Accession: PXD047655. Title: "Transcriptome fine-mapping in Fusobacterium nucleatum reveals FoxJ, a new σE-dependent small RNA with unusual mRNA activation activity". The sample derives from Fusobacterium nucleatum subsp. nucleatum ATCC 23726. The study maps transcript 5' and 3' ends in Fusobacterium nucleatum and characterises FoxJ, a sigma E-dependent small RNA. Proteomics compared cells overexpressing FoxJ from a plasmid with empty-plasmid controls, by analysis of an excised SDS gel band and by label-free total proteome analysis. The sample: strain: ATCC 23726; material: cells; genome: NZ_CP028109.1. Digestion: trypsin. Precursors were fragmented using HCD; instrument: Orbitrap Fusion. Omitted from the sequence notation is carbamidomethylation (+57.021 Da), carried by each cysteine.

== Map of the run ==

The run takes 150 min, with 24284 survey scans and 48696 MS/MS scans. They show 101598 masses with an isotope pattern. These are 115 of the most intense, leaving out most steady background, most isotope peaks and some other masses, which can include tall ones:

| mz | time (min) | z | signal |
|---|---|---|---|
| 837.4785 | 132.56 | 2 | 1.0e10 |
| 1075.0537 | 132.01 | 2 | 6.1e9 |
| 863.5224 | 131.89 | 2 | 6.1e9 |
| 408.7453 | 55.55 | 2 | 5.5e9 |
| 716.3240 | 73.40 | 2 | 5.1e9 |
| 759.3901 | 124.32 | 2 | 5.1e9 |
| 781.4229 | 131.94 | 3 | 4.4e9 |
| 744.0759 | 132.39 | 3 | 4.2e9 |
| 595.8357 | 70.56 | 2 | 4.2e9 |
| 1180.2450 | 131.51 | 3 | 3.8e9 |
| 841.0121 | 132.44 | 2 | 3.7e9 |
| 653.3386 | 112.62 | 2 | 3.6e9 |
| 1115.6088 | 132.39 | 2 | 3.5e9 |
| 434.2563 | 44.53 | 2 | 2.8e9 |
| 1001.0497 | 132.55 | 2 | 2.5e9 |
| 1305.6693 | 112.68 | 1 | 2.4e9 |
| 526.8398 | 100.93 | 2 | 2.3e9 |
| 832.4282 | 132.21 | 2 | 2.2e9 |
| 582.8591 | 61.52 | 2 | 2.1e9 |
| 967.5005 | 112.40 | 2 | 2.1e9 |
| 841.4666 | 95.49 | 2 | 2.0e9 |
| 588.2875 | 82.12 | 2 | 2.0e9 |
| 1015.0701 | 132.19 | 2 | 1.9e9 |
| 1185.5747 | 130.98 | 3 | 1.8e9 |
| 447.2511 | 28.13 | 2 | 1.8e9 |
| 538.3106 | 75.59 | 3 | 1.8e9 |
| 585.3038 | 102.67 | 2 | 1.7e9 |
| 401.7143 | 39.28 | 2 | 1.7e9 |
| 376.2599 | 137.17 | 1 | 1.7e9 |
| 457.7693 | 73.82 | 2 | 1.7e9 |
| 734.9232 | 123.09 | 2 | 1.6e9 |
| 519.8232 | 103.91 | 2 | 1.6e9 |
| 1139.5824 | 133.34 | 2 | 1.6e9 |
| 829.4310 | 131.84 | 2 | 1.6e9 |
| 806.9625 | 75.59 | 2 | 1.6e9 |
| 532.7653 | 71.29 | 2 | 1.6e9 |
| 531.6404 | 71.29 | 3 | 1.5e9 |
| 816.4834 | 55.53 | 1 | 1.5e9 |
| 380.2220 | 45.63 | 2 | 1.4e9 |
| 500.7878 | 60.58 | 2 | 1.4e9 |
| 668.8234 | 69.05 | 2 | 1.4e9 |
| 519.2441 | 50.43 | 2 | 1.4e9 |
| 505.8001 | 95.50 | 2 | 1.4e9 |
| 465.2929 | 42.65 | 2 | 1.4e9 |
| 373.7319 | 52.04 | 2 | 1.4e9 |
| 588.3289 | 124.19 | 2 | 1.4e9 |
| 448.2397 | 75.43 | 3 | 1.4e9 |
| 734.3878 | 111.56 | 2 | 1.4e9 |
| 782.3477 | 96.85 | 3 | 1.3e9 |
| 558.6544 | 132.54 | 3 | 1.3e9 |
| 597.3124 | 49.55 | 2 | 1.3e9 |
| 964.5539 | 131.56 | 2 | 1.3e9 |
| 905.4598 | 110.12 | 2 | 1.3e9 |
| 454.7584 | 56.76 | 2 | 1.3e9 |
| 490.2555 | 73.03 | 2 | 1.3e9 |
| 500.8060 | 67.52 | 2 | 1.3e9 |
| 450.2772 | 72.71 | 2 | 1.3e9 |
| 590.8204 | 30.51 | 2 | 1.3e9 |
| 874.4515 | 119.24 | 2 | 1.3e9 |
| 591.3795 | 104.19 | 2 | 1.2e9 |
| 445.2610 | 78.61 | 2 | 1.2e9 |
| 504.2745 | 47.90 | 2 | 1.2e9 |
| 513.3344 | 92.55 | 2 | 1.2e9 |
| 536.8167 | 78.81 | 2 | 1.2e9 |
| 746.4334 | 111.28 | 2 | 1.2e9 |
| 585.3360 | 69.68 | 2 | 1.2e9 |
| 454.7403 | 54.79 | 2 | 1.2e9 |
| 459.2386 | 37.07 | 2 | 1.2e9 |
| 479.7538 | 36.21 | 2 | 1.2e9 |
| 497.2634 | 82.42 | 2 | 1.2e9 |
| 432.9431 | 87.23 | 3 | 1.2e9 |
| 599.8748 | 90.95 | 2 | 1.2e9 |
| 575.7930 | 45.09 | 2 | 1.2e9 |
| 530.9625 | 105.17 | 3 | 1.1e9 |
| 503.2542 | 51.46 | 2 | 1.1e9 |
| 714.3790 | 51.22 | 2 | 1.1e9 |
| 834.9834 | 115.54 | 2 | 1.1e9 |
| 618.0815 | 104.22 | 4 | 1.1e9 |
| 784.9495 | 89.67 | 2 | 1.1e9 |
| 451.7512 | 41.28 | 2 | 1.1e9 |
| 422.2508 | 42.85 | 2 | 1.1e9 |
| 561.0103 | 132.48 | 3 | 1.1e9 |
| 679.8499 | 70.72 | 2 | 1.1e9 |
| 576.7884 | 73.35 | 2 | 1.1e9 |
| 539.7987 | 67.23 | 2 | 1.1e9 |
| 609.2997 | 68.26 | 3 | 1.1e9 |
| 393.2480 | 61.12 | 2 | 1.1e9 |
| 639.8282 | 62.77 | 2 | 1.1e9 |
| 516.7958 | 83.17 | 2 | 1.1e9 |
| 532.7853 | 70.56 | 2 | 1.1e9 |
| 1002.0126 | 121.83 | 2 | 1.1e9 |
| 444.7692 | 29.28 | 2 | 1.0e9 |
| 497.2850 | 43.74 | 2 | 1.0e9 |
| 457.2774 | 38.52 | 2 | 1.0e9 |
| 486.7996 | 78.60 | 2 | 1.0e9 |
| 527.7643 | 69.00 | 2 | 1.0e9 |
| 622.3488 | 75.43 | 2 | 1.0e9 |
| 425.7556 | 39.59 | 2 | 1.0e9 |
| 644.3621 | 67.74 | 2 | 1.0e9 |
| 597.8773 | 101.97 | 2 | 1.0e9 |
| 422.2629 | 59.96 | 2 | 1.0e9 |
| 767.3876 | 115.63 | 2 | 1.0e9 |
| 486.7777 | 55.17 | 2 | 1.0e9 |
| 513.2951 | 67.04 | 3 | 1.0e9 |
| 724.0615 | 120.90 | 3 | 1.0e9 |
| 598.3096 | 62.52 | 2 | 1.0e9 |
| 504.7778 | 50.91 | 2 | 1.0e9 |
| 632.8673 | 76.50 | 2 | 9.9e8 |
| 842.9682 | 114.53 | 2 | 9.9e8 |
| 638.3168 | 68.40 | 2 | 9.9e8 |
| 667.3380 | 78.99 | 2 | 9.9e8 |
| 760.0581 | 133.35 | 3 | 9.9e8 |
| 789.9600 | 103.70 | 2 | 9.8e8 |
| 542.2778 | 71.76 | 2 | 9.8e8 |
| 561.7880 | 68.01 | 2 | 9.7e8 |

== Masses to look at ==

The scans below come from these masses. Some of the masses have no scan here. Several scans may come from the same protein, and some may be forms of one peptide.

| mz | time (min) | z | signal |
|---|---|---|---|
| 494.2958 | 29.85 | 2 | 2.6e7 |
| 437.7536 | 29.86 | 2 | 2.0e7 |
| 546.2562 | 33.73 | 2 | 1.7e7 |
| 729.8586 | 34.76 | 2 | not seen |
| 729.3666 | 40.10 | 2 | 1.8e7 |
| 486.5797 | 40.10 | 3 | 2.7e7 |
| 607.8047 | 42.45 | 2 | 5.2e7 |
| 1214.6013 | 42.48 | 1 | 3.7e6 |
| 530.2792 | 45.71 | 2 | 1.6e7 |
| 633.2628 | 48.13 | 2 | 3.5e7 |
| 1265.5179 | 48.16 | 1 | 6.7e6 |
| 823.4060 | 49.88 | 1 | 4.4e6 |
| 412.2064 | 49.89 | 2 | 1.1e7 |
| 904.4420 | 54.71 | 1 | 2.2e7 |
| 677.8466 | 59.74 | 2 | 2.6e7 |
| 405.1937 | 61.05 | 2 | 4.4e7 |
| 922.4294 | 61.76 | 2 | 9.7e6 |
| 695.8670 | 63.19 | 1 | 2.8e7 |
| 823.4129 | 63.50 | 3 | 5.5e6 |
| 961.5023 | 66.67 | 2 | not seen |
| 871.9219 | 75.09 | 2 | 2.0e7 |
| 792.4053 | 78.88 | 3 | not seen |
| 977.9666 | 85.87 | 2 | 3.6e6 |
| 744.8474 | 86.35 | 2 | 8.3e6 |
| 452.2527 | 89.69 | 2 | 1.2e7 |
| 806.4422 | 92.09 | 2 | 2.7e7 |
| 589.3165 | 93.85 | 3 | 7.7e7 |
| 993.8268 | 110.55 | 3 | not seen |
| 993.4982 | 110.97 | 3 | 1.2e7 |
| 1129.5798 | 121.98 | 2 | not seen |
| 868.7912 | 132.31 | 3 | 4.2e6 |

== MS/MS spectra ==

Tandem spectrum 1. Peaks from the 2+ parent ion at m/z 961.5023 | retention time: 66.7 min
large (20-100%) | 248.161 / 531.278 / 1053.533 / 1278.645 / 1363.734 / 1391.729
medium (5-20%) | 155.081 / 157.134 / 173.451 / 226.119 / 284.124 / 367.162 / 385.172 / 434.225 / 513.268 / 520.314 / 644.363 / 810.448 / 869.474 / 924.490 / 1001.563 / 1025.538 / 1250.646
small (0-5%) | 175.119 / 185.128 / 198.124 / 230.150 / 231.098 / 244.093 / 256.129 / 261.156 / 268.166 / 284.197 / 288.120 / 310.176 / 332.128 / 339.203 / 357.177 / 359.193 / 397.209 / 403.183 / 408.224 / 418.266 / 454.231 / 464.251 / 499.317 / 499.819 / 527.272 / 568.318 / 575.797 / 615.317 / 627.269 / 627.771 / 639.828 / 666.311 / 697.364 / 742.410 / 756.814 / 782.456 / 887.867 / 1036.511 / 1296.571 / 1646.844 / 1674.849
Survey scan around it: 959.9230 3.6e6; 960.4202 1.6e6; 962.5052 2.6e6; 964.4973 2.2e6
Best match: SGGPIREIGGEPQIPGETK
Confidence: near certain, 99%
Interpreted peaks:
m/z 248.16: y2
m/z 434.23: y4
m/z 531.28: y5
m/z 644.36: y6
m/z 869.47: y8
m/z 568.32: b6
m/z 697.36: b7
m/z 810.45: b8
m/z 924.49: b10
m/z 1053.53: b11
m/z 527.27: b11++
m/z 575.80: b12++
m/z 1278.65: b13
m/z 639.83: b13++
m/z 1391.73: b14
m/z 1674.85: b17
m/z 230.15: y2-H2O
m/z 359.19: y3-H2O
m/z 513.27: y5-H2O
m/z 1036.51: b11-NH3
m/z 782.46: a8
m/z 1025.54: a11
m/z 1250.65: a13
m/z 1363.73: a14
m/z 1646.84: a17
m/z 155.08: internal GP
m/z 198.12: internal PQ-CO
m/z 226.12: internal PQ
m/z 231.10: internal ET
m/z 244.09: internal GGE
m/z 268.17: internal GPI
m/z 284.12: internal GEP
m/z 288.12: internal GET
m/z 339.20: internal PQI
m/z 357.18: internal EIGG
m/z 385.17: internal PGET
m/z 397.21: internal IPGE

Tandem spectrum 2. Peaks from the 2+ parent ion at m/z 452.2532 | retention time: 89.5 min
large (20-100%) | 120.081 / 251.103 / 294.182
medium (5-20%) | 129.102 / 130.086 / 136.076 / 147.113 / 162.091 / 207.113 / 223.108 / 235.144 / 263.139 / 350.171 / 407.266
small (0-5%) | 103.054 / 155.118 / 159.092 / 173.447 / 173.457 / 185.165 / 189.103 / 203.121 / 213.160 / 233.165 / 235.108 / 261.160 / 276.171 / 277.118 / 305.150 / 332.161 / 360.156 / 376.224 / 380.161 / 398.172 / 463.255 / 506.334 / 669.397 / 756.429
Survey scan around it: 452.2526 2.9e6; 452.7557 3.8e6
Best match: FSYVIFK
Confidence: near certain, 99%
Interpreted peaks:
m/z 147.11: y1
m/z 294.18: y2
m/z 407.27: y3
m/z 506.33: y4
m/z 669.40: y5
m/z 756.43: y6
m/z 235.11: b2
m/z 398.17: b3
m/z 129.10: y1-H2O
m/z 130.09: y1-NH3
m/z 276.17: y2-H2O
m/z 380.16: b3-H2O
m/z 207.11: a2
m/z 185.17: internal VI-CO
m/z 213.16: internal VI
m/z 223.11: internal SY-CO
m/z 233.17: internal IF-CO
m/z 235.14: internal YV-CO
m/z 251.10: internal SY
m/z 261.16: internal IF
m/z 263.14: internal YV
m/z 332.16: internal SYV-H2O
m/z 350.17: internal SYV
m/z 376.22: internal YVI
m/z 463.26: internal SYVI
m/z 120.08: Imm-F
m/z 136.08: Imm-Y

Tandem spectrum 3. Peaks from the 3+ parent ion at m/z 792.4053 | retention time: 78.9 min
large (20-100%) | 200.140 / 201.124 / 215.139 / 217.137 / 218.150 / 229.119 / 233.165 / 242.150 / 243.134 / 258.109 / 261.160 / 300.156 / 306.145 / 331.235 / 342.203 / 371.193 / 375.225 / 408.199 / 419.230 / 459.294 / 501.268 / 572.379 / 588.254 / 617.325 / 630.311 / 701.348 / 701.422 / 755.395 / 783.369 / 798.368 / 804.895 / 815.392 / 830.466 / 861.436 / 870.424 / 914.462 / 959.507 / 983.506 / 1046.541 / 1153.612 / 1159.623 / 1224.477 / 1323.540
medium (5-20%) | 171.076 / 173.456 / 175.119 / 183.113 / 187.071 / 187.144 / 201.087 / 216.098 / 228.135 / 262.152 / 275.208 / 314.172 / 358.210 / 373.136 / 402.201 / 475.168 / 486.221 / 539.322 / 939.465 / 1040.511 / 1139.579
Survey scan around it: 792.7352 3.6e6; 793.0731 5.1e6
Best match: TGDKVEANVSTNLSEEELQIAK
Confidence: near certain, 99%
Interpreted peaks:
m/z 218.15: y2
m/z 331.24: y3
m/z 459.29: y4
m/z 572.38: y5
m/z 701.42: y6
m/z 830.47: y7
m/z 959.51: y8
m/z 1046.54: y9
m/z 1159.62: y10
m/z 402.20: b4
m/z 501.27: b5
m/z 630.31: b6
m/z 701.35: b7
m/z 815.39: b8
m/z 408.20: b8++
m/z 914.46: b9
m/z 200.14: y2-H2O
m/z 201.12: y2-NH3
m/z 798.37: b8-NH3
m/z 300.16: internal VEA
m/z 371.19: internal ELQ
m/z 475.17: internal SEEE

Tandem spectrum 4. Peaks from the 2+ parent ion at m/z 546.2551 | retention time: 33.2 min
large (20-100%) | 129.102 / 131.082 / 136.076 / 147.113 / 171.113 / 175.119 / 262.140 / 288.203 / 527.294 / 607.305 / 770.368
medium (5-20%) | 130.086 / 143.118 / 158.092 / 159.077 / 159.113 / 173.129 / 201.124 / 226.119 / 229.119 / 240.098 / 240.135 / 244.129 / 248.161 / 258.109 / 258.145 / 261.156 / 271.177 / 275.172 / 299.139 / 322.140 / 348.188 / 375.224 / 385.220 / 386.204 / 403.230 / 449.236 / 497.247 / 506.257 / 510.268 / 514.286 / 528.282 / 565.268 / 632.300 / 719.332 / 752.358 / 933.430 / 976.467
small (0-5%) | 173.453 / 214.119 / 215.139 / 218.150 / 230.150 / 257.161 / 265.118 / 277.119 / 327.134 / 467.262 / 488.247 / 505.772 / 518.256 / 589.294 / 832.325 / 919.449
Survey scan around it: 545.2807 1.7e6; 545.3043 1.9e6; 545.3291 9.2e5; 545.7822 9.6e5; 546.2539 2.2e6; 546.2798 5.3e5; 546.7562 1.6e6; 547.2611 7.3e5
Best match: SAYYTGTSNK
Confidence: near certain, 99%
Interpreted peaks:
m/z 147.11: y1
m/z 261.16: y2
m/z 348.19: y3
m/z 449.24: y4
m/z 506.26: y5
m/z 607.31: y6
m/z 770.37: y7
m/z 933.43: y8
m/z 159.08: b2
m/z 322.14: b3
m/z 129.10: y1-H2O
m/z 130.09: y1-NH3
m/z 244.13: y2-NH3
m/z 488.25: y5-H2O
m/z 589.29: y6-H2O
m/z 752.36: y7-H2O
m/z 131.08: a2
m/z 136.08: Imm-Y

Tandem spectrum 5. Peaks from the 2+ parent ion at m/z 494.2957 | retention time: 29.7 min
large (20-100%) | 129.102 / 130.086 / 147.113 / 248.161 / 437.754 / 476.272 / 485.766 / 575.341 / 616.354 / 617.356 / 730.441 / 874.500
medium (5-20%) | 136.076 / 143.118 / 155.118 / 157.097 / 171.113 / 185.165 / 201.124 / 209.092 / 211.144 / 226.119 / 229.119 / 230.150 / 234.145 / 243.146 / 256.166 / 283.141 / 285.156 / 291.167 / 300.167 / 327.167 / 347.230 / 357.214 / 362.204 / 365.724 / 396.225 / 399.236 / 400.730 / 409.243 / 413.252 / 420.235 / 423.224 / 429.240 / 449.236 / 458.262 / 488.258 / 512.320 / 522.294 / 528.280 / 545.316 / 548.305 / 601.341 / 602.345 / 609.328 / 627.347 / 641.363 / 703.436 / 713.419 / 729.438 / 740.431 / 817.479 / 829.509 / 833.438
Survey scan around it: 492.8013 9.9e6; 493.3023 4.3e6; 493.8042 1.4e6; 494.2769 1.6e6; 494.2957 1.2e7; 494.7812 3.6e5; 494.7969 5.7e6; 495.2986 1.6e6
Best match: LGNKVEVTK
Confidence: near certain, 99%
Interpreted peaks:
m/z 147.11: y1
m/z 248.16: y2
m/z 347.23: y3
m/z 476.27: y4
m/z 575.34: y5
m/z 703.44: y6
m/z 817.48: y7
m/z 409.24: y7++
m/z 874.50: y8
m/z 437.75: y8++
m/z 171.11: b2
m/z 285.16: b3
m/z 413.25: b4
m/z 512.32: b5
m/z 641.36: b6
m/z 740.43: b7
m/z 129.10: y1-H2O
m/z 130.09: y1-NH3
m/z 230.15: y2-H2O
m/z 458.26: y4-H2O
m/z 400.73: y7-NH3++
m/z 429.24: y8-NH3++
m/z 396.23: b4-NH3
m/z 362.20: b7-NH3++
m/z 143.12: a2
m/z 201.12: internal VT
m/z 229.12: internal VE
m/z 243.15: internal NK
m/z 300.17: internal GNK
m/z 357.21: internal KVE
m/z 399.24: internal GNKV
Apparently also in the isolation window: GVVIAQNRK (2+), giving b2 157.10, b3 256.17, y4 545.32, y5 616.35, y6 729.44

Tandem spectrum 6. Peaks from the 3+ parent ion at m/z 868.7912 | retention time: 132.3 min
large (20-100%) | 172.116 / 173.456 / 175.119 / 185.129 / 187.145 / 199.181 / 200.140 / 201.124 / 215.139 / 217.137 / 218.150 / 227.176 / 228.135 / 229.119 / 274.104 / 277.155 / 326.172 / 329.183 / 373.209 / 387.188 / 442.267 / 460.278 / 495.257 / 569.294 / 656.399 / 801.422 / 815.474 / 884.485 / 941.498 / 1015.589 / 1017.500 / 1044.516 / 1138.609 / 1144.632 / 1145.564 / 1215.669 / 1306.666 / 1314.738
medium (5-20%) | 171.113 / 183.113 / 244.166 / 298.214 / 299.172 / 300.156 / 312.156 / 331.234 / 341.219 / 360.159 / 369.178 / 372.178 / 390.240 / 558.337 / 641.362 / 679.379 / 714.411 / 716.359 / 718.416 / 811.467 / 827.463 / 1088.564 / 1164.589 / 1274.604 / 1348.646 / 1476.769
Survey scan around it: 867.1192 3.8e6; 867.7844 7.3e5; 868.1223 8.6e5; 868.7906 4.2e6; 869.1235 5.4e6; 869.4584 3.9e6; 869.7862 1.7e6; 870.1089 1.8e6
Best match: TLNILYIITDGIETCGGNPVEIAK
Confidence: near certain, 99%
Interpreted peaks:
m/z 218.15: y2
m/z 331.23: y3
m/z 460.28: y4
m/z 656.40: y6
m/z 827.46: y8
m/z 884.49: y9
m/z 1044.52: y10
m/z 1145.56: y11
m/z 1274.60: y12
m/z 1138.61: y21++
m/z 215.14: b2
m/z 329.18: b3
m/z 442.27: b4
m/z 718.42: b6
m/z 200.14: y2-H2O
m/z 201.12: y2-NH3
m/z 312.16: b3-NH3
m/z 187.15: a2
m/z 274.10: internal TDG
m/z 300.16: internal GIE
m/z 326.17: internal PVE
m/z 341.22: internal LNI
m/z 387.19: internal ITDG
m/z 390.24: internal ILY
Apparently also in the isolation window: MINASLIASEIIEMFPKDEVPEK (3+), giving y3 373.21, y8 941.50, y9 1088.56, y11 1348.65

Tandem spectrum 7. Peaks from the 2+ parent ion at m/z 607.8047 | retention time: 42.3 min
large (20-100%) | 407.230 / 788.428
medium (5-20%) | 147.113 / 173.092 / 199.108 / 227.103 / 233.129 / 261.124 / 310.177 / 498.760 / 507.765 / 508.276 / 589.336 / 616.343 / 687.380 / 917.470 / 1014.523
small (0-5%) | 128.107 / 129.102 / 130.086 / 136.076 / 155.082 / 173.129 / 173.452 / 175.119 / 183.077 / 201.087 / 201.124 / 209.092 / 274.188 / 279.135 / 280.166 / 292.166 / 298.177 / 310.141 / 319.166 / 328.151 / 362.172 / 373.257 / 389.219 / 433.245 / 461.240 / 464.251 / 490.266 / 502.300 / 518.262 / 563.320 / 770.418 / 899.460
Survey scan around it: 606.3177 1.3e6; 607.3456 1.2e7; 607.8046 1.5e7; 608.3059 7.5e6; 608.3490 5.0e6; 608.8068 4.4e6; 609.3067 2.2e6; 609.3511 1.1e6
Best match: EAPETANEVVR
Confidence: near certain, 99%
Interpreted peaks:
m/z 175.12: y1
m/z 274.19: y2
m/z 373.26: y3
m/z 502.30: y4
m/z 616.34: y5
m/z 687.38: y6
m/z 788.43: y7
m/z 917.47: y8
m/z 1014.52: y9
m/z 507.77: y9++
m/z 201.09: b2
m/z 770.42: y7-H2O
m/z 899.46: y8-H2O
m/z 498.76: y9-H2O++
m/z 183.08: b2-H2O
m/z 173.09: a2
m/z 310.14: internal PET-H2O
m/z 328.15: internal PET

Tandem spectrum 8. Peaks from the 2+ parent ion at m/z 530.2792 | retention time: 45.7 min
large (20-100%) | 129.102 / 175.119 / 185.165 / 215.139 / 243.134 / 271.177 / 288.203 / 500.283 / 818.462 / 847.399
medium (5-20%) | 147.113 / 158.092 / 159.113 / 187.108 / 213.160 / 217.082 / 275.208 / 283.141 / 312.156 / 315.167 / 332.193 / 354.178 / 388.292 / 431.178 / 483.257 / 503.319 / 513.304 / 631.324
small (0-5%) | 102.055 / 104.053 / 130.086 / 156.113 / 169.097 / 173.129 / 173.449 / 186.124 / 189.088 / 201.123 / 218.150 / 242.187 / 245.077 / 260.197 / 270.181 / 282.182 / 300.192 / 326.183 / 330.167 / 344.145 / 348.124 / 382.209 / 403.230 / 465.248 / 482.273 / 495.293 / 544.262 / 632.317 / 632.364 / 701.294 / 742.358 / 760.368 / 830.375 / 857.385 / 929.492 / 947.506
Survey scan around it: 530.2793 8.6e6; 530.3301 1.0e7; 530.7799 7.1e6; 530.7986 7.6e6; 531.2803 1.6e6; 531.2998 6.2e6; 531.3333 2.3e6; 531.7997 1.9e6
Best match: VLSEMPANAK
Confidence: near certain, 99%
Interpreted peaks:
m/z 147.11: y1
m/z 218.15: y2
m/z 332.19: y3
m/z 403.23: y4
m/z 500.28: y5
m/z 631.32: y6
m/z 760.37: y7
m/z 847.40: y8
m/z 213.16: b2
m/z 300.19: b3
m/z 129.10: y1-H2O
m/z 130.09: y1-NH3
m/z 201.12: y2-NH3
m/z 315.17: y3-NH3
m/z 483.26: y5-NH3
m/z 742.36: y7-H2O
m/z 830.38: y8-NH3
m/z 282.18: b3-H2O
m/z 185.17: a2
m/z 283.14: internal PAN
m/z 348.12: internal SEM
m/z 354.18: internal PANA
m/z 102.06: Imm-E
m/z 104.05: Imm-M
Apparently also in the isolation window: LESVEDLKK (2+), giving b2 243.13, y2 275.21, b3 330.17, y3 388.29, y4 503.32, y5 632.36, y7 818.46, y8 947.51

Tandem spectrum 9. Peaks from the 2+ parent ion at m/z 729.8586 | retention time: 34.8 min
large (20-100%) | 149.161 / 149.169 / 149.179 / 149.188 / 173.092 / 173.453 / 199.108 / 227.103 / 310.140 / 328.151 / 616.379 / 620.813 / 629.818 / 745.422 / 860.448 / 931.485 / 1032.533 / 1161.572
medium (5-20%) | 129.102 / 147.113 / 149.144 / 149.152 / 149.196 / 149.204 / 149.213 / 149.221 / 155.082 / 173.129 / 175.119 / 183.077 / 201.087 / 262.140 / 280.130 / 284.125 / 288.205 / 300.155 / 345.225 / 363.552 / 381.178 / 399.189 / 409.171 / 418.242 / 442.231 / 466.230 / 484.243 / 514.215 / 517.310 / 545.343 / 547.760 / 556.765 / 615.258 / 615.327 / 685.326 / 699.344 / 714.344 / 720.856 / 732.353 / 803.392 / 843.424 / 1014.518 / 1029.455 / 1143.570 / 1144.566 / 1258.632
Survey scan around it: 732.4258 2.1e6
Against scan 7, the neutral mass is about 244.11 Da heavier. Recurring here: that scan's b2. Moved by the same mass: that scan's y5 to 860.45 (y7 here), y6 to 931.49 (y8 here), y7 to 1032.53 (y9 here), y8 to 1161.57 (y10 here), y9 to 1258.63 (y11 here).
Best match: EAPETAN[Deamidated]EVVRDK
Confidence: near certain, 99%
Interpreted peaks:
m/z 147.11: y1
m/z 262.14: y2
m/z 418.24: y3
m/z 517.31: y4
m/z 616.38: y5
m/z 745.42: y6
m/z 860.45: y7
m/z 931.49: y8
m/z 1032.53: y9
m/z 1161.57: y10
m/z 1258.63: y11
m/z 629.82: y11++
m/z 201.09: b2
m/z 129.10: y1-H2O
m/z 843.42: y7-NH3
m/z 1014.52: y9-H2O
m/z 1143.57: y10-H2O
m/z 620.81: y11-H2O++
m/z 183.08: b2-H2O
m/z 280.13: b3-H2O
m/z 409.17: b4-H2O
m/z 173.09: a2
m/z 720.86: precursor-H2O++
m/z 199.11: internal PE-CO
m/z 227.10: internal PE
m/z 310.14: internal PET-H2O
m/z 328.15: internal PET
m/z 399.19: internal APET
m/z 514.22: internal PETAN[Deamidated]
m/z 1144.57: y10-H2O 13C

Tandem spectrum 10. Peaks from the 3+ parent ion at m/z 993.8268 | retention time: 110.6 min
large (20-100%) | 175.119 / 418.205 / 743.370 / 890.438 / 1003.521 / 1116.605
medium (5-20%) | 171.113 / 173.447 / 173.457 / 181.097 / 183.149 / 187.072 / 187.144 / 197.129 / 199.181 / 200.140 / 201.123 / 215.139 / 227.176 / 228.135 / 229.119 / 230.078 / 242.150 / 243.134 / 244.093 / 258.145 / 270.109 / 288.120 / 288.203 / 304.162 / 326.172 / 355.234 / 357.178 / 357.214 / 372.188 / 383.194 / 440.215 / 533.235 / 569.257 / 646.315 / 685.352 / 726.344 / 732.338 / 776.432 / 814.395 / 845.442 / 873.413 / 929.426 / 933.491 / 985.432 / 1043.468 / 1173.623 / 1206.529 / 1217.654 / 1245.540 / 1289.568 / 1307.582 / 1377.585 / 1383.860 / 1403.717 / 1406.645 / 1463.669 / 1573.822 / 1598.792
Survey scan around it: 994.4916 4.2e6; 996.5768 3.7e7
Best match: KVEDNVEN[Deamidated]NYTVGLGETLIFPLDNER
Confidence: likely, 80%
Competing matches: KVEDNVENN[Deamidated]YTVGLGETLIFPLDNER (long shot, 15%)
Localization is not certain.
Interpreted peaks under the best match:
m/z 175.12: y1
m/z 304.16: y2
m/z 418.21: y3
m/z 533.24: y4
m/z 646.32: y5
m/z 743.37: y6
m/z 372.19: y6++
m/z 890.44: y7
m/z 1003.52: y8
m/z 1116.61: y9
m/z 1217.65: y10
m/z 1403.72: y12
m/z 1573.82: y14
m/z 357.21: b3
m/z 685.35: b6
m/z 814.40: b7
m/z 929.43: b8
m/z 1043.47: b9
m/z 1206.53: b10
m/z 1307.58: b11
m/z 1406.65: b12
m/z 1463.67: b13
m/z 732.34: b13++
m/z 726.34: y6-NH3
m/z 873.41: y7-NH3
m/z 569.26: b5-NH3
m/z 1289.57: b11-H2O
m/z 171.11: internal GL
m/z 187.07: internal GE
m/z 187.14: internal TL-CO
m/z 197.13: internal TL-H2O
m/z 199.18: internal LI-CO
m/z 201.12: internal TV
m/z 215.14: internal TL
m/z 227.18: internal LI
m/z 228.14: internal GLG
m/z 229.12: internal VE
m/z 230.08: internal DN
m/z 244.09: internal NE
m/z 258.15: internal TVG
m/z 270.11: internal GET-H2O
m/z 288.12: internal GET
m/z 326.17: internal PLD
m/z 357.18: internal GLGE
m/z 440.22: internal PLDN

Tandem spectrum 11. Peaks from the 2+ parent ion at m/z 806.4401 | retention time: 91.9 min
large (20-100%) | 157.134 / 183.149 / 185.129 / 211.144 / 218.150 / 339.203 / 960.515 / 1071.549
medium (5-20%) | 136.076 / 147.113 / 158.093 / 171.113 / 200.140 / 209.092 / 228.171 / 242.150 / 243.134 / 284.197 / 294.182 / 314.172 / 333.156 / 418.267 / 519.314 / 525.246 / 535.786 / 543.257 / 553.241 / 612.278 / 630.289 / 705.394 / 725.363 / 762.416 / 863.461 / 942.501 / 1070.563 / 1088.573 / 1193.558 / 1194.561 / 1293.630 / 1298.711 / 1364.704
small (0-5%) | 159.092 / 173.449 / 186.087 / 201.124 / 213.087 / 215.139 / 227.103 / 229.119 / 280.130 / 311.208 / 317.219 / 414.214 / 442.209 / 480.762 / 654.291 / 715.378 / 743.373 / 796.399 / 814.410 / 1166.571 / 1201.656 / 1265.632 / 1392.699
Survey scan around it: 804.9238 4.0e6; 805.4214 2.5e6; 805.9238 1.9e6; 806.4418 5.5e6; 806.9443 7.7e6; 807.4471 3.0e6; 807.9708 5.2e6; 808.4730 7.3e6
Best match: ALEPIQPTGWTSIAK
Confidence: near certain, 99%
Interpreted peaks:
m/z 147.11: y1
m/z 218.15: y2
m/z 418.27: y4
m/z 519.31: y5
m/z 705.39: y6
m/z 762.42: y7
m/z 863.46: y8
m/z 960.52: y9
m/z 480.76: y9++
m/z 1088.57: y10
m/z 1201.66: y11
m/z 1298.71: y12
m/z 185.13: b2
m/z 314.17: b3
m/z 200.14: y2-H2O
m/z 201.12: y2-NH3
m/z 942.50: y9-H2O
m/z 1070.56: y10-H2O
m/z 1071.55: y10-NH3
m/z 535.79: y10-H2O++
m/z 157.13: a2
m/z 183.15: internal PI-CO
m/z 209.09: internal EP-H2O
m/z 211.14: internal PI
m/z 215.14: internal LE-CO
m/z 227.10: internal EP
m/z 242.15: internal IQ
m/z 243.13: internal LE
m/z 339.20: internal PIQ
m/z 442.21: internal PTGW
m/z 543.26: internal PTGWT
m/z 630.29: internal PTGWTS
m/z 159.09: Imm-W

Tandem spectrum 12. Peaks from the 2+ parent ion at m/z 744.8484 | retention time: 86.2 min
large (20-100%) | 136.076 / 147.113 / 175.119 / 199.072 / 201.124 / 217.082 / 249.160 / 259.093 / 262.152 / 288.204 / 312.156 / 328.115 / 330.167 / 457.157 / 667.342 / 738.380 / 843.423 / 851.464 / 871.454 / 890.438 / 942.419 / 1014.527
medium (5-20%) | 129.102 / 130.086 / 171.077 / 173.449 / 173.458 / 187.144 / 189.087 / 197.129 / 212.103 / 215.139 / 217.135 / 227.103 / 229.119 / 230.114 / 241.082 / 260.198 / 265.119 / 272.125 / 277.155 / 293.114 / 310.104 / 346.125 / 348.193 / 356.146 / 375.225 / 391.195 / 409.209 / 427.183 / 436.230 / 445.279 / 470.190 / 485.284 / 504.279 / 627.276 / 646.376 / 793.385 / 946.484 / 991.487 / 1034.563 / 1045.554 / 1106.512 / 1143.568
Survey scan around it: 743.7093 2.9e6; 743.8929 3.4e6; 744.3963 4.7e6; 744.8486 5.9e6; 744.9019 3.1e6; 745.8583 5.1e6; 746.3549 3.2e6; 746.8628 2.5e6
Best match: ESEEYIAYLESR
Confidence: near certain, 99%
Interpreted peaks:
m/z 175.12: y1
m/z 262.15: y2
m/z 391.20: y3
m/z 504.28: y4
m/z 667.34: y5
m/z 738.38: y6
m/z 851.46: y7
m/z 1014.53: y8
m/z 1143.57: y9
m/z 217.08: b2
m/z 346.13: b3
m/z 199.07: b2-H2O
m/z 328.12: b3-H2O
m/z 457.16: b4-H2O
m/z 189.09: a2
m/z 312.16: internal LES-H2O
m/z 330.17: internal LES
m/z 348.19: internal YIA
m/z 136.08: Imm-Y

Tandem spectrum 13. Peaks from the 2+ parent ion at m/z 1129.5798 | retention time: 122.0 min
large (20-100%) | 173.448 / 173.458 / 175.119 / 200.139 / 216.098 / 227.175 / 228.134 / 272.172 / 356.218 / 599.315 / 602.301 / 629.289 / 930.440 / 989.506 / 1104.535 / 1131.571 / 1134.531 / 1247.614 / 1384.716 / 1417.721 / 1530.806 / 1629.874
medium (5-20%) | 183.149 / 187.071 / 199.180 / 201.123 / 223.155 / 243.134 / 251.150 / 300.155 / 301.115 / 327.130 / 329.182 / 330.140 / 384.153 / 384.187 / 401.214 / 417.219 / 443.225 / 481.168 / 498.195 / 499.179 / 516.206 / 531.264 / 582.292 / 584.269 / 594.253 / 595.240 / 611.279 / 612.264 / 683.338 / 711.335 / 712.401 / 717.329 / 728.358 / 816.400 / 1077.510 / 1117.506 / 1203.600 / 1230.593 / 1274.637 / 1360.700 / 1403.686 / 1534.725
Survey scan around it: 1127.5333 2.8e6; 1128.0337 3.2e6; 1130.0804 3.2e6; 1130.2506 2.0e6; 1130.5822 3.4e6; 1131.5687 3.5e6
Best match: GENTNIVLGIIGFNVDANQNR
Confidence: near certain, 99%
Interpreted peaks:
m/z 175.12: y1
m/z 417.22: y3
m/z 531.26: y4
m/z 602.30: y5
m/z 717.33: y6
m/z 816.40: y7
m/z 930.44: y8
m/z 1077.51: y9
m/z 1134.53: y10
m/z 1247.61: y11
m/z 1360.70: y12
m/z 1417.72: y13
m/z 1530.81: y14
m/z 1629.87: y15
m/z 187.07: b2
m/z 301.12: b3
m/z 516.21: b5
m/z 629.29: b6
m/z 728.36: b7
m/z 1117.51: y10-NH3
m/z 1230.59: y11-NH3
m/z 384.15: b4-H2O
m/z 498.20: b5-H2O
m/z 499.18: b5-NH3
m/z 611.28: b6-H2O
m/z 612.26: b6-NH3
m/z 711.34: b7-NH3
m/z 199.18: internal II-CO
m/z 200.14: internal NI-CO
m/z 216.10: internal NT
m/z 227.18: internal II
m/z 228.13: internal NI
m/z 329.18: internal TNI
m/z 330.14: internal NTN
m/z 443.23: internal NTNI

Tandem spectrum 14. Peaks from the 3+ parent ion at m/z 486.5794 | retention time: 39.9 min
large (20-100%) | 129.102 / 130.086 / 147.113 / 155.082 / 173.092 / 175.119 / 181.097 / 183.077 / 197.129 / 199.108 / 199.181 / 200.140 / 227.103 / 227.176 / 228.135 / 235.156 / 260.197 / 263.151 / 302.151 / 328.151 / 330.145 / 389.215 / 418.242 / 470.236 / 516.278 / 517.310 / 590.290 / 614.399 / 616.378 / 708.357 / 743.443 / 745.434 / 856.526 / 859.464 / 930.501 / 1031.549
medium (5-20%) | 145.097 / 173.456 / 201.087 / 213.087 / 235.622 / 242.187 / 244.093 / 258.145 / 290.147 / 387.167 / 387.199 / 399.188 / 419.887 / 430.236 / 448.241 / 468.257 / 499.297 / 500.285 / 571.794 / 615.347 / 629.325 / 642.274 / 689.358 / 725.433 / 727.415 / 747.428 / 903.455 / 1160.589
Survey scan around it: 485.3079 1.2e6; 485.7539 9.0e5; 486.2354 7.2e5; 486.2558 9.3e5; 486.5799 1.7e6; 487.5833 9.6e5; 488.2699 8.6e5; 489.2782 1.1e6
Compared with scan 9, this peptide measures about 0.99 Da lighter. Shared peaks include that scan's b2, y1, y3, y4 and y5. Shifted by that mass, divided by the ion's charge: scan 9's y7 to 859.46, y8 to 930.50, y9 to 1031.55, y10 to 1160.59, y11++ to 629.33.
Best match: EAPETANEVVRDK
Confidence: near certain, 99%
Interpreted peaks:
m/z 147.11: y1
m/z 418.24: y3
m/z 517.31: y4
m/z 616.38: y5
m/z 859.46: y7
m/z 430.24: y7++
m/z 930.50: y8
m/z 1031.55: y9
m/z 516.28: y9++
m/z 1160.59: y10
m/z 629.33: y11++
m/z 419.89: y11+++
m/z 201.09: b2
m/z 129.10: y1-H2O
m/z 130.09: y1-NH3
m/z 499.30: y4-H2O
m/z 500.29: y4-NH3
m/z 727.42: y6-H2O
m/z 571.79: y10-H2O++
m/z 183.08: b2-H2O
m/z 590.29: b11-NH3++
m/z 173.09: a2
m/z 328.15: internal PET
m/z 399.19: internal APET
m/z 642.27: internal PETANE

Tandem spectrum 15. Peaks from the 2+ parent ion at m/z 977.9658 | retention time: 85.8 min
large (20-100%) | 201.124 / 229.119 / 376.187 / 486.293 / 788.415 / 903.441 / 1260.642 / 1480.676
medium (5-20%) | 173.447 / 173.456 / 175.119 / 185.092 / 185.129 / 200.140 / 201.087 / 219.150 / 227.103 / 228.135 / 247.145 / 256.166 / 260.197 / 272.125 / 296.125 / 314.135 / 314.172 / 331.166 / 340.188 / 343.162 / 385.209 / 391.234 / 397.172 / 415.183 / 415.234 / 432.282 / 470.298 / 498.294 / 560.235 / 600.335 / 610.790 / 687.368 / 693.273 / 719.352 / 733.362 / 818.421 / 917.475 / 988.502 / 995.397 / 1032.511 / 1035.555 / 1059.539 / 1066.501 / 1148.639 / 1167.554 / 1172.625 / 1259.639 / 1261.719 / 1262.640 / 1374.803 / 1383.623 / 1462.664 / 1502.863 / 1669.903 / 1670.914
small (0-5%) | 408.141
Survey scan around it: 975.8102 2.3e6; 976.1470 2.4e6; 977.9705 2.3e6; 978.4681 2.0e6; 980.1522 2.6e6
Best match: DIFVPSETYN[Deamidated]TSNPELK
Confidence: near certain, 99%
Interpreted peaks:
m/z 260.20: y2
m/z 486.29: y4
m/z 600.34: y5
m/z 687.37: y6
m/z 788.42: y7
m/z 903.44: y8
m/z 1066.50: y9
m/z 1167.55: y10
m/z 1383.62: y12
m/z 1480.68: y13
m/z 229.12: b2
m/z 376.19: b3
m/z 1462.66: y13-H2O
m/z 201.12: a2
m/z 185.09: internal PS
m/z 219.15: internal FV-CO
m/z 227.10: internal PE
m/z 247.15: internal FV
m/z 296.13: internal PSE-H2O
m/z 314.14: internal PSE
m/z 340.19: internal PEL
m/z 415.18: internal PSET
m/z 693.27: internal PSETYN[Deamidated]

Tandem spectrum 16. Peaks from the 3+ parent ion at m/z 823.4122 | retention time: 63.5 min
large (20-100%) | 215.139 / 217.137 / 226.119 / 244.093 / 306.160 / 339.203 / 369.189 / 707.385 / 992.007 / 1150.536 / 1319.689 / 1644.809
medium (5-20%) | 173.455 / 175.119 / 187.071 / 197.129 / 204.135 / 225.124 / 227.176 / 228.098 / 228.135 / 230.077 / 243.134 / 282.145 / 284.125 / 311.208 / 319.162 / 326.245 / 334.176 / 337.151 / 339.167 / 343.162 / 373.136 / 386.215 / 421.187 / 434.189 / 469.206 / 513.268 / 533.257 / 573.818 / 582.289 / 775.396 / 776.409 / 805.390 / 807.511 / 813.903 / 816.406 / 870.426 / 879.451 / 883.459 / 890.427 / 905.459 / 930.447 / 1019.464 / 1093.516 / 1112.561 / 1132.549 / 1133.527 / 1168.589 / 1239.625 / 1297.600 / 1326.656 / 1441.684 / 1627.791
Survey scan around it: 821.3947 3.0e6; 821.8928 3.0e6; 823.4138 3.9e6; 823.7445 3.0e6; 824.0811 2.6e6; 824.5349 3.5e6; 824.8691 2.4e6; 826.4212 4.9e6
Best match: EIGGEPQIPGETKIEDNKVDDGK
Confidence: near certain, 99%
Interpreted peaks:
m/z 204.14: y2
m/z 319.16: y3
m/z 434.19: y4
m/z 533.26: y5
m/z 775.40: y7
m/z 890.43: y8
m/z 1019.46: y9
m/z 1132.55: y10
m/z 1644.81: y15
m/z 879.45: y16++
m/z 992.01: y18++
m/z 243.13: b2
m/z 1627.79: y15-NH3
m/z 813.90: y15-H2O++
m/z 225.12: b2-H2O
m/z 282.15: b3-H2O
m/z 339.17: b4-H2O
m/z 215.14: a2
m/z 228.14: internal IGG
m/z 244.09: internal GGE
m/z 284.13: internal GEP
m/z 339.20: internal PQI
m/z 513.27: internal PGETK

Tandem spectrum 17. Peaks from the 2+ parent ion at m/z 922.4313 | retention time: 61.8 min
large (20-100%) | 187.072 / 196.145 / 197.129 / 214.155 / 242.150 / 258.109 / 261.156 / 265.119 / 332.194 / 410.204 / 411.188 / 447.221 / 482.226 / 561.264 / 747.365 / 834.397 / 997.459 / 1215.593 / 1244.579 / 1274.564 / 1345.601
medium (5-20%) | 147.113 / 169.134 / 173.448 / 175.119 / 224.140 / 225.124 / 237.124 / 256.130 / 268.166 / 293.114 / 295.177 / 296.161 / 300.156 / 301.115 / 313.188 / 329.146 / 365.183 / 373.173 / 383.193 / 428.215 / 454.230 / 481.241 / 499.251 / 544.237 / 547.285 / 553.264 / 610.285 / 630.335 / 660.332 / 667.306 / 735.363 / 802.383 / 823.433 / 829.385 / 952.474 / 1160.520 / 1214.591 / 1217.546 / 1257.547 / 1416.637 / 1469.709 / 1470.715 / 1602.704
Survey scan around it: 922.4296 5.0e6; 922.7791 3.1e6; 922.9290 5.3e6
Best match: QIADAAGGYYSSVNDANK
Confidence: near certain, 99%
Interpreted peaks:
m/z 147.11: y1
m/z 261.16: y2
m/z 332.19: y3
m/z 447.22: y4
m/z 561.26: y5
m/z 660.33: y6
m/z 747.37: y7
m/z 834.40: y8
m/z 997.46: y9
m/z 1160.52: y10
m/z 1217.55: y11
m/z 1274.56: y12
m/z 1345.60: y13
m/z 1416.64: y14
m/z 1602.70: y16
m/z 242.15: b2
m/z 313.19: b3
m/z 428.22: b4
m/z 499.25: b5
m/z 544.24: y5-NH3
m/z 1257.55: y12-NH3
m/z 224.14: b2-H2O
m/z 225.12: b2-NH3
m/z 295.18: b3-H2O
m/z 296.16: b3-NH3
m/z 410.20: b4-H2O
m/z 411.19: b4-NH3
m/z 481.24: b5-H2O
m/z 482.23: b5-NH3
m/z 553.26: b6-NH3
m/z 610.29: b7-NH3
m/z 667.31: b8-NH3
m/z 829.39: b9-H2O
m/z 214.16: a2
m/z 187.07: internal AD
m/z 258.11: internal ADA
m/z 300.16: internal IAD
m/z 301.12: internal NDA
m/z 329.15: internal VND

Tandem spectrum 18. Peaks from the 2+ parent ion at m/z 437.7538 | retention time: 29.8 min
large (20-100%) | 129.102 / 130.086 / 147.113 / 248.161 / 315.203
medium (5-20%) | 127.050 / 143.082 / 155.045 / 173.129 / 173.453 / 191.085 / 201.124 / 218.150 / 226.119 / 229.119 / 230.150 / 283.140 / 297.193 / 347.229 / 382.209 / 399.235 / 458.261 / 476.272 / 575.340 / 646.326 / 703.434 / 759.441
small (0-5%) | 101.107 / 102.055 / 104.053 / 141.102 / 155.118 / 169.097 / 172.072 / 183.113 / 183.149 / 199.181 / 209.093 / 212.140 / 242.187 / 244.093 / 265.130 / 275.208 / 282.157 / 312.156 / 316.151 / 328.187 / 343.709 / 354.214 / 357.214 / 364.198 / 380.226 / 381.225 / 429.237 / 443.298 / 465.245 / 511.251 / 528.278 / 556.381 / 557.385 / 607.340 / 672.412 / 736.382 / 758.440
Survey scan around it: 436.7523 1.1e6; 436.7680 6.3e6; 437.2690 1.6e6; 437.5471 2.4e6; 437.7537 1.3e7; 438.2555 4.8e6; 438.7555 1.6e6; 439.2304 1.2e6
Against scan 5, this peptide measures about 113.08 Da lighter. The two peak together, so the shorter may have broken off the longer in the ion source. The peaks in common include scan 5's y1, y2, y3, y4, y5 and y6. Shifted by that mass: that scan's b3 to 172.07 (b2 here), b5 to 399.24 (b4 here), b6 to 528.28 (b5 here).
Best match: GNKVEVTK
Confidence: near certain, 99%
Interpreted peaks:
m/z 147.11: y1
m/z 248.16: y2
m/z 347.23: y3
m/z 476.27: y4
m/z 575.34: y5
m/z 703.43: y6
m/z 172.07: b2
m/z 399.24: b4
m/z 528.28: b5
m/z 129.10: y1-H2O
m/z 130.09: y1-NH3
m/z 230.15: y2-H2O
m/z 458.26: y4-H2O
m/z 343.71: y6-NH3++
m/z 155.05: b2-NH3
m/z 282.16: b3-H2O
m/z 283.14: b3-NH3
m/z 381.23: b4-H2O
m/z 382.21: b4-NH3
m/z 511.25: b5-NH3
m/z 429.24: precursor-NH3++
m/z 328.19: internal VEV
m/z 357.21: internal KVE
m/z 101.11: Imm-K
m/z 102.06: Imm-E

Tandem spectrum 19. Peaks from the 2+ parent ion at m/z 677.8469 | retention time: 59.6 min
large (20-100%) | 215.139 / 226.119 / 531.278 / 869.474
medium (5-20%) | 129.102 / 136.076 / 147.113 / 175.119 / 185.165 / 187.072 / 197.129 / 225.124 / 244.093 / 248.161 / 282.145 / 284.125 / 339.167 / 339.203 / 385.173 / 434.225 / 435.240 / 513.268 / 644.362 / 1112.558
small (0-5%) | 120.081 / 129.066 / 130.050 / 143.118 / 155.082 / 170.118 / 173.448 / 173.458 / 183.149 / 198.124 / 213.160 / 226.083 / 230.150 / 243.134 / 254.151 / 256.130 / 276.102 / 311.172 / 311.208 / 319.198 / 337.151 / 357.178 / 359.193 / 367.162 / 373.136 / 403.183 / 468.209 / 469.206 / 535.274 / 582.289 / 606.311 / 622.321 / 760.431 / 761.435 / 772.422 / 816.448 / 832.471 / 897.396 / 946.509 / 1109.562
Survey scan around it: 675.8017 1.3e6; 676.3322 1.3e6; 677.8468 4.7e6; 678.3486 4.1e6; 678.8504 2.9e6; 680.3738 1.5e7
Compared with scan 1, this peptide measures about 567.31 Da lighter. Recurring here: that scan's y2, y4, y5, y6 and y8. Shifted by that mass: that scan's b8 to 243.13 (b2 here), b10 to 357.18 (b4 here).
Best match: EIGGEPQIPGETK
Confidence: near certain, 99%
Interpreted peaks:
m/z 147.11: y1
m/z 248.16: y2
m/z 434.23: y4
m/z 531.28: y5
m/z 644.36: y6
m/z 772.42: y7
m/z 869.47: y8
m/z 435.24: y8++
m/z 1112.56: y11
m/z 243.13: b2
m/z 357.18: b4
m/z 129.10: y1-H2O
m/z 230.15: y2-H2O
m/z 359.19: y3-H2O
m/z 513.27: y5-H2O
m/z 225.12: b2-H2O
m/z 282.15: b3-H2O
m/z 339.17: b4-H2O
m/z 468.21: b5-H2O
m/z 215.14: a2
m/z 155.08: internal PG
m/z 187.07: internal GE
m/z 198.12: internal PQ-CO
m/z 226.08: internal GGE-H2O
m/z 226.12: internal PQ
m/z 244.09: internal GGE
m/z 284.13: internal GEP
m/z 339.20: internal PQI
m/z 385.17: internal PGET
m/z 622.32: internal PQIPGE

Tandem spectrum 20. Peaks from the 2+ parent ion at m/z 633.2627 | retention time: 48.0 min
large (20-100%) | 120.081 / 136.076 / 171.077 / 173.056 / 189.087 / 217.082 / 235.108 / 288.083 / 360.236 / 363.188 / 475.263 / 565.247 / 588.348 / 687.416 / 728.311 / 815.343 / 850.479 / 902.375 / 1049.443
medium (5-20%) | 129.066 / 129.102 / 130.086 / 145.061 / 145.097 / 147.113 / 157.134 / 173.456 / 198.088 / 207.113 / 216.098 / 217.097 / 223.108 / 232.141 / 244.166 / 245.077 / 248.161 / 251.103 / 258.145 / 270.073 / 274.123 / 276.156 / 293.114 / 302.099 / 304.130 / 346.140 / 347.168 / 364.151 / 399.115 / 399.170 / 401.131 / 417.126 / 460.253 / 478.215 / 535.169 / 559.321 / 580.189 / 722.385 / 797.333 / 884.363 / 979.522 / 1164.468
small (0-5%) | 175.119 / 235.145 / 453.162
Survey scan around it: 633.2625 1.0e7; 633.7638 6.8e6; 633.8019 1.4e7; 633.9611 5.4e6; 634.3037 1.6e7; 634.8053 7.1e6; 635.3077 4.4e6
Best match: TDFSSYSDSEK
Confidence: near certain, 99%
Interpreted peaks:
m/z 147.11: y1
m/z 276.16: y2
m/z 363.19: y3
m/z 478.22: y4
m/z 565.25: y5
m/z 728.31: y6
m/z 815.34: y7
m/z 902.38: y8
m/z 1049.44: y9
m/z 1164.47: y10
m/z 217.08: b2
m/z 364.15: b3
m/z 129.10: y1-H2O
m/z 130.09: y1-NH3
m/z 258.15: y2-H2O
m/z 274.12: y5-H2O++
m/z 797.33: y7-H2O
m/z 399.17: y7-H2O++
m/z 884.36: y8-H2O
m/z 346.14: b3-H2O
m/z 189.09: a2
m/z 207.11: internal FS-CO
m/z 217.10: internal FS-H2O
m/z 223.11: internal SY-CO
m/z 235.11: internal FS
m/z 251.10: internal SY
m/z 453.16: internal SYSD
m/z 120.08: Imm-F
m/z 136.08: Imm-Y

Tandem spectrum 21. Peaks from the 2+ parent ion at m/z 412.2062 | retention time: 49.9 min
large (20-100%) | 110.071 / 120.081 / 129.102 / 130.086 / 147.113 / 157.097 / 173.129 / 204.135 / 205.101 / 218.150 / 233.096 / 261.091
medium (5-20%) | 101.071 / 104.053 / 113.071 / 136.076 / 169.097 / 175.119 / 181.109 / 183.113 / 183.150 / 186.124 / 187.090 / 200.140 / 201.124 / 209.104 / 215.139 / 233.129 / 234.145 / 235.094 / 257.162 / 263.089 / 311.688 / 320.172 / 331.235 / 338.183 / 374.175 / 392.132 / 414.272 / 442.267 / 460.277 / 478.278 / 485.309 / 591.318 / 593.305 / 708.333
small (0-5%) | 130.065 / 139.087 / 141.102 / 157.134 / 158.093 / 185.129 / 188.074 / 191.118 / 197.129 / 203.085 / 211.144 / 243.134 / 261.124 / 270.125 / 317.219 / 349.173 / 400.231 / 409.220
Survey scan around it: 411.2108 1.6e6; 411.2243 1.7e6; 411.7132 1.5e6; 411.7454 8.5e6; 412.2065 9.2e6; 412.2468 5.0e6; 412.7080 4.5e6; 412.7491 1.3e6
Best match: TMMEIAK
Confidence: near certain, 99%
Interpreted peaks:
m/z 147.11: y1
m/z 218.15: y2
m/z 331.24: y3
m/z 460.28: y4
m/z 591.32: y5
m/z 233.10: b2
m/z 129.10: y1-H2O
m/z 130.09: y1-NH3
m/z 200.14: y2-H2O
m/z 201.12: y2-NH3
m/z 442.27: y4-H2O
m/z 205.10: a2
m/z 374.18: internal MEI
m/z 392.13: internal MME
m/z 104.05: Imm-M

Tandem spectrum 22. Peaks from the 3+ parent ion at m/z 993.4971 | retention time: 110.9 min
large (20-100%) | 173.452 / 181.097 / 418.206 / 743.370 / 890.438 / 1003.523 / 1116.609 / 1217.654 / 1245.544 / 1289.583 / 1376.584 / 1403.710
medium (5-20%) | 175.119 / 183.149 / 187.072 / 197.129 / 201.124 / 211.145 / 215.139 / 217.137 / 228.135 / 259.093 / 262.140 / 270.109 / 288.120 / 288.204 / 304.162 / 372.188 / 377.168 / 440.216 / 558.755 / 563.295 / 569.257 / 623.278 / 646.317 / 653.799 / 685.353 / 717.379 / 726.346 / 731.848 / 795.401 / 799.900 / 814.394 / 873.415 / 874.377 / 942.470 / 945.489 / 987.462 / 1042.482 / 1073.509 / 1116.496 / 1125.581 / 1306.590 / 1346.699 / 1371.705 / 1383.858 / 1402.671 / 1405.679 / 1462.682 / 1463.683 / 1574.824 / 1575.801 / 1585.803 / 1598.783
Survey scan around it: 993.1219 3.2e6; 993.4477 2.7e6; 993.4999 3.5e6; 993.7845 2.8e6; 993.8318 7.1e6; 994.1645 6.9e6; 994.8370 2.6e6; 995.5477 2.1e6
Best match: KVEDNVENNYTVGLGETLIFPLDNER
Confidence: near certain, 99%
Interpreted peaks:
m/z 175.12: y1
m/z 304.16: y2
m/z 418.21: y3
m/z 646.32: y5
m/z 743.37: y6
m/z 372.19: y6++
m/z 890.44: y7
m/z 1003.52: y8
m/z 1116.61: y9
m/z 1217.65: y10
m/z 1346.70: y11
m/z 1403.71: y12
m/z 685.35: b6
m/z 814.39: b7
m/z 1042.48: b9
m/z 1306.59: b11
m/z 653.80: b11++
m/z 1462.68: b13
m/z 731.85: b13++
m/z 726.35: y6-NH3
m/z 873.42: y7-NH3
m/z 211.15: b2-NH3
m/z 569.26: b5-NH3
m/z 187.07: internal GE
m/z 197.13: internal TL-H2O
m/z 201.12: internal TV
m/z 215.14: internal TL
m/z 228.14: internal GLG
m/z 270.11: internal GET-H2O
m/z 288.12: internal GET
m/z 440.22: internal PLDN
m/z 1463.68: b13 13C

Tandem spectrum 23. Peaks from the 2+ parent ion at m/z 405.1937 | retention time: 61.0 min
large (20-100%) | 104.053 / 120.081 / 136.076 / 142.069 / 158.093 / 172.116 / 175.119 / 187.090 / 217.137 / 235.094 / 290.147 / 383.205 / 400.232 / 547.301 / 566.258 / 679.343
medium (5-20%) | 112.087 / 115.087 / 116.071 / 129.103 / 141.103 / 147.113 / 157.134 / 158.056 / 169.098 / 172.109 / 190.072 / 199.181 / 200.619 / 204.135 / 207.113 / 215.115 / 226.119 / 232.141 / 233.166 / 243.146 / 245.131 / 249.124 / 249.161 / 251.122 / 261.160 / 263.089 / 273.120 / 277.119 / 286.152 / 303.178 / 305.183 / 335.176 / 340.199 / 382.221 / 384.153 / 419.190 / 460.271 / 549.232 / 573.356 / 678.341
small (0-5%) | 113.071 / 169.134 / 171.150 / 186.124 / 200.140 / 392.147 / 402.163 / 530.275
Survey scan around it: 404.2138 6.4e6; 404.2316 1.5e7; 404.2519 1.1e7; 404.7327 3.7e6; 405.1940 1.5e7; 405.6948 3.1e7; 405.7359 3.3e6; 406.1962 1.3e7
Best match: MMFPAGR
Confidence: near certain, 99%
Interpreted peaks:
m/z 175.12: y1
m/z 232.14: y2
m/z 303.18: y3
m/z 400.23: y4
m/z 200.62: y4++
m/z 547.30: y5
m/z 678.34: y6
m/z 263.09: b2
m/z 158.09: y1-NH3
m/z 215.12: y2-NH3
m/z 286.15: y3-NH3
m/z 382.22: y4-H2O
m/z 383.21: y4-NH3
m/z 530.28: y5-NH3
m/z 392.15: b3-H2O
m/z 235.09: a2
m/z 141.10: internal PA-CO
m/z 169.10: internal PA
m/z 226.12: internal PAG
m/z 245.13: internal FP
m/z 104.05: Imm-M
m/z 112.09: Imm-R-NH3
m/z 120.08: Imm-F

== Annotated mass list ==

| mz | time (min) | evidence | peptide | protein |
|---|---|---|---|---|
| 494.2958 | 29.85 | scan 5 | LGNKVEVTK | Lipoprotein (D5RD81) |
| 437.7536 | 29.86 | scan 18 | GNKVEVTK | Lipoprotein (D5RD81) |
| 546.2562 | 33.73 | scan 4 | SAYYTGTSNK | von Willebrand factor type A domain protein (D5RAI5) |
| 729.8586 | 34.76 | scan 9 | EAPETAN[Deamidated]EVVRDK | Lipoprotein (D5RD81) |
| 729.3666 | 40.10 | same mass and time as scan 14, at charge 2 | EAPETANEVVRDK | Lipoprotein (D5RD81) |
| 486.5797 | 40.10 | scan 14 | EAPETANEVVRDK | Lipoprotein (D5RD81) |
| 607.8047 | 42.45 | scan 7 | EAPETANEVVR | Lipoprotein (D5RD81) |
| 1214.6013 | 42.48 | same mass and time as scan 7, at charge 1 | EAPETANEVVR | Lipoprotein (D5RD81) |
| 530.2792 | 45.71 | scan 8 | VLSEMPANAK | von Willebrand factor type A domain protein (D5RAI5) |
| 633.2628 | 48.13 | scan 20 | TDFSSYSDSEK | Lipoprotein (D5RD81) |
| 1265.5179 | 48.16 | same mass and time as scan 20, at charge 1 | TDFSSYSDSEK | Lipoprotein (D5RD81) |
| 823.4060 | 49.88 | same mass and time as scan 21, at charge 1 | TMMEIAK | von Willebrand factor type A domain protein (D5RAI5) |
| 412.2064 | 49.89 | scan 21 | TMMEIAK | von Willebrand factor type A domain protein (D5RAI5) |
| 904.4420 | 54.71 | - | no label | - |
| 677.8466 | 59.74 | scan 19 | EIGGEPQIPGETK | Lipoprotein (D5RD81) |
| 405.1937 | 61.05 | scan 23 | MMFPAGR | Lipoprotein (D5RD81) |
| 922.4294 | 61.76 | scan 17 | QIADAAGGYYSSVNDANK | von Willebrand factor type A domain protein (D5RAI5) |
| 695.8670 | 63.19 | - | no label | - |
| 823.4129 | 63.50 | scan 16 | EIGGEPQIPGETKIEDNKVDDGK | Lipoprotein (D5RD81) |
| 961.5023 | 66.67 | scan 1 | SGGPIREIGGEPQIPGETK | Lipoprotein (D5RD81) |
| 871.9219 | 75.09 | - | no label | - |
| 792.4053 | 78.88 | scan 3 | TGDKVEANVSTNLSEEELQIAK | von Willebrand factor type A domain protein (D5RAI5) |
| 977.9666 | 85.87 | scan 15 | DIFVPSETYN[Deamidated]TSNPELK | Lipoprotein (D5RD81) |
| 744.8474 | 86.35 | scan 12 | ESEEYIAYLESR | von Willebrand factor type A domain protein (D5RAI5) |
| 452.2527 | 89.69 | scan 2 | FSYVIFK | von Willebrand factor type A domain protein (D5RAI5) |
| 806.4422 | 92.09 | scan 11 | ALEPIQPTGWTSIAK | von Willebrand factor type A domain protein (D5RAI5) |
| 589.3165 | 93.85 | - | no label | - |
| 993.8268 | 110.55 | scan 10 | KVEDNVEN[Deamidated]NYTVGLGETLIFPLDNER (site uncertain) | Lipoprotein (D5RD81) |
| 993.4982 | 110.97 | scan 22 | KVEDNVENNYTVGLGETLIFPLDNER | Lipoprotein (D5RD81) |
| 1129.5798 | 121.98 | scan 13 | GENTNIVLGIIGFNVDANQNR | von Willebrand factor type A domain protein (D5RAI5) |
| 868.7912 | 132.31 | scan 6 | TLNILYIITDGIETCGGNPVEIAK | von Willebrand factor type A domain protein (D5RAI5) |

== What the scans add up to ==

- Scans 1, 5, 7, 9, 10, 14, 15, 16, 18, 19, 20, 22 and 23: 11 peptides of Lipoprotein (HMPREF0397_1166, D5RD81). These scans cover residues 28-56, 84-109, 194-200, 231-241, 254-270, 297-309 and 383-391 of its 417 residues.
- Scans 2, 3, 4, 6, 8, 11, 12, 13, 17 and 21: 10 peptides of von Willebrand factor type A domain protein (HMPREF0397_0220, D5RAI5). These scans cover residues 43-64, 153-159, 197-203, 209-218, 259-273, 290-313, 317-337, 341-358, 469-480 and 498-507 of its 530 residues.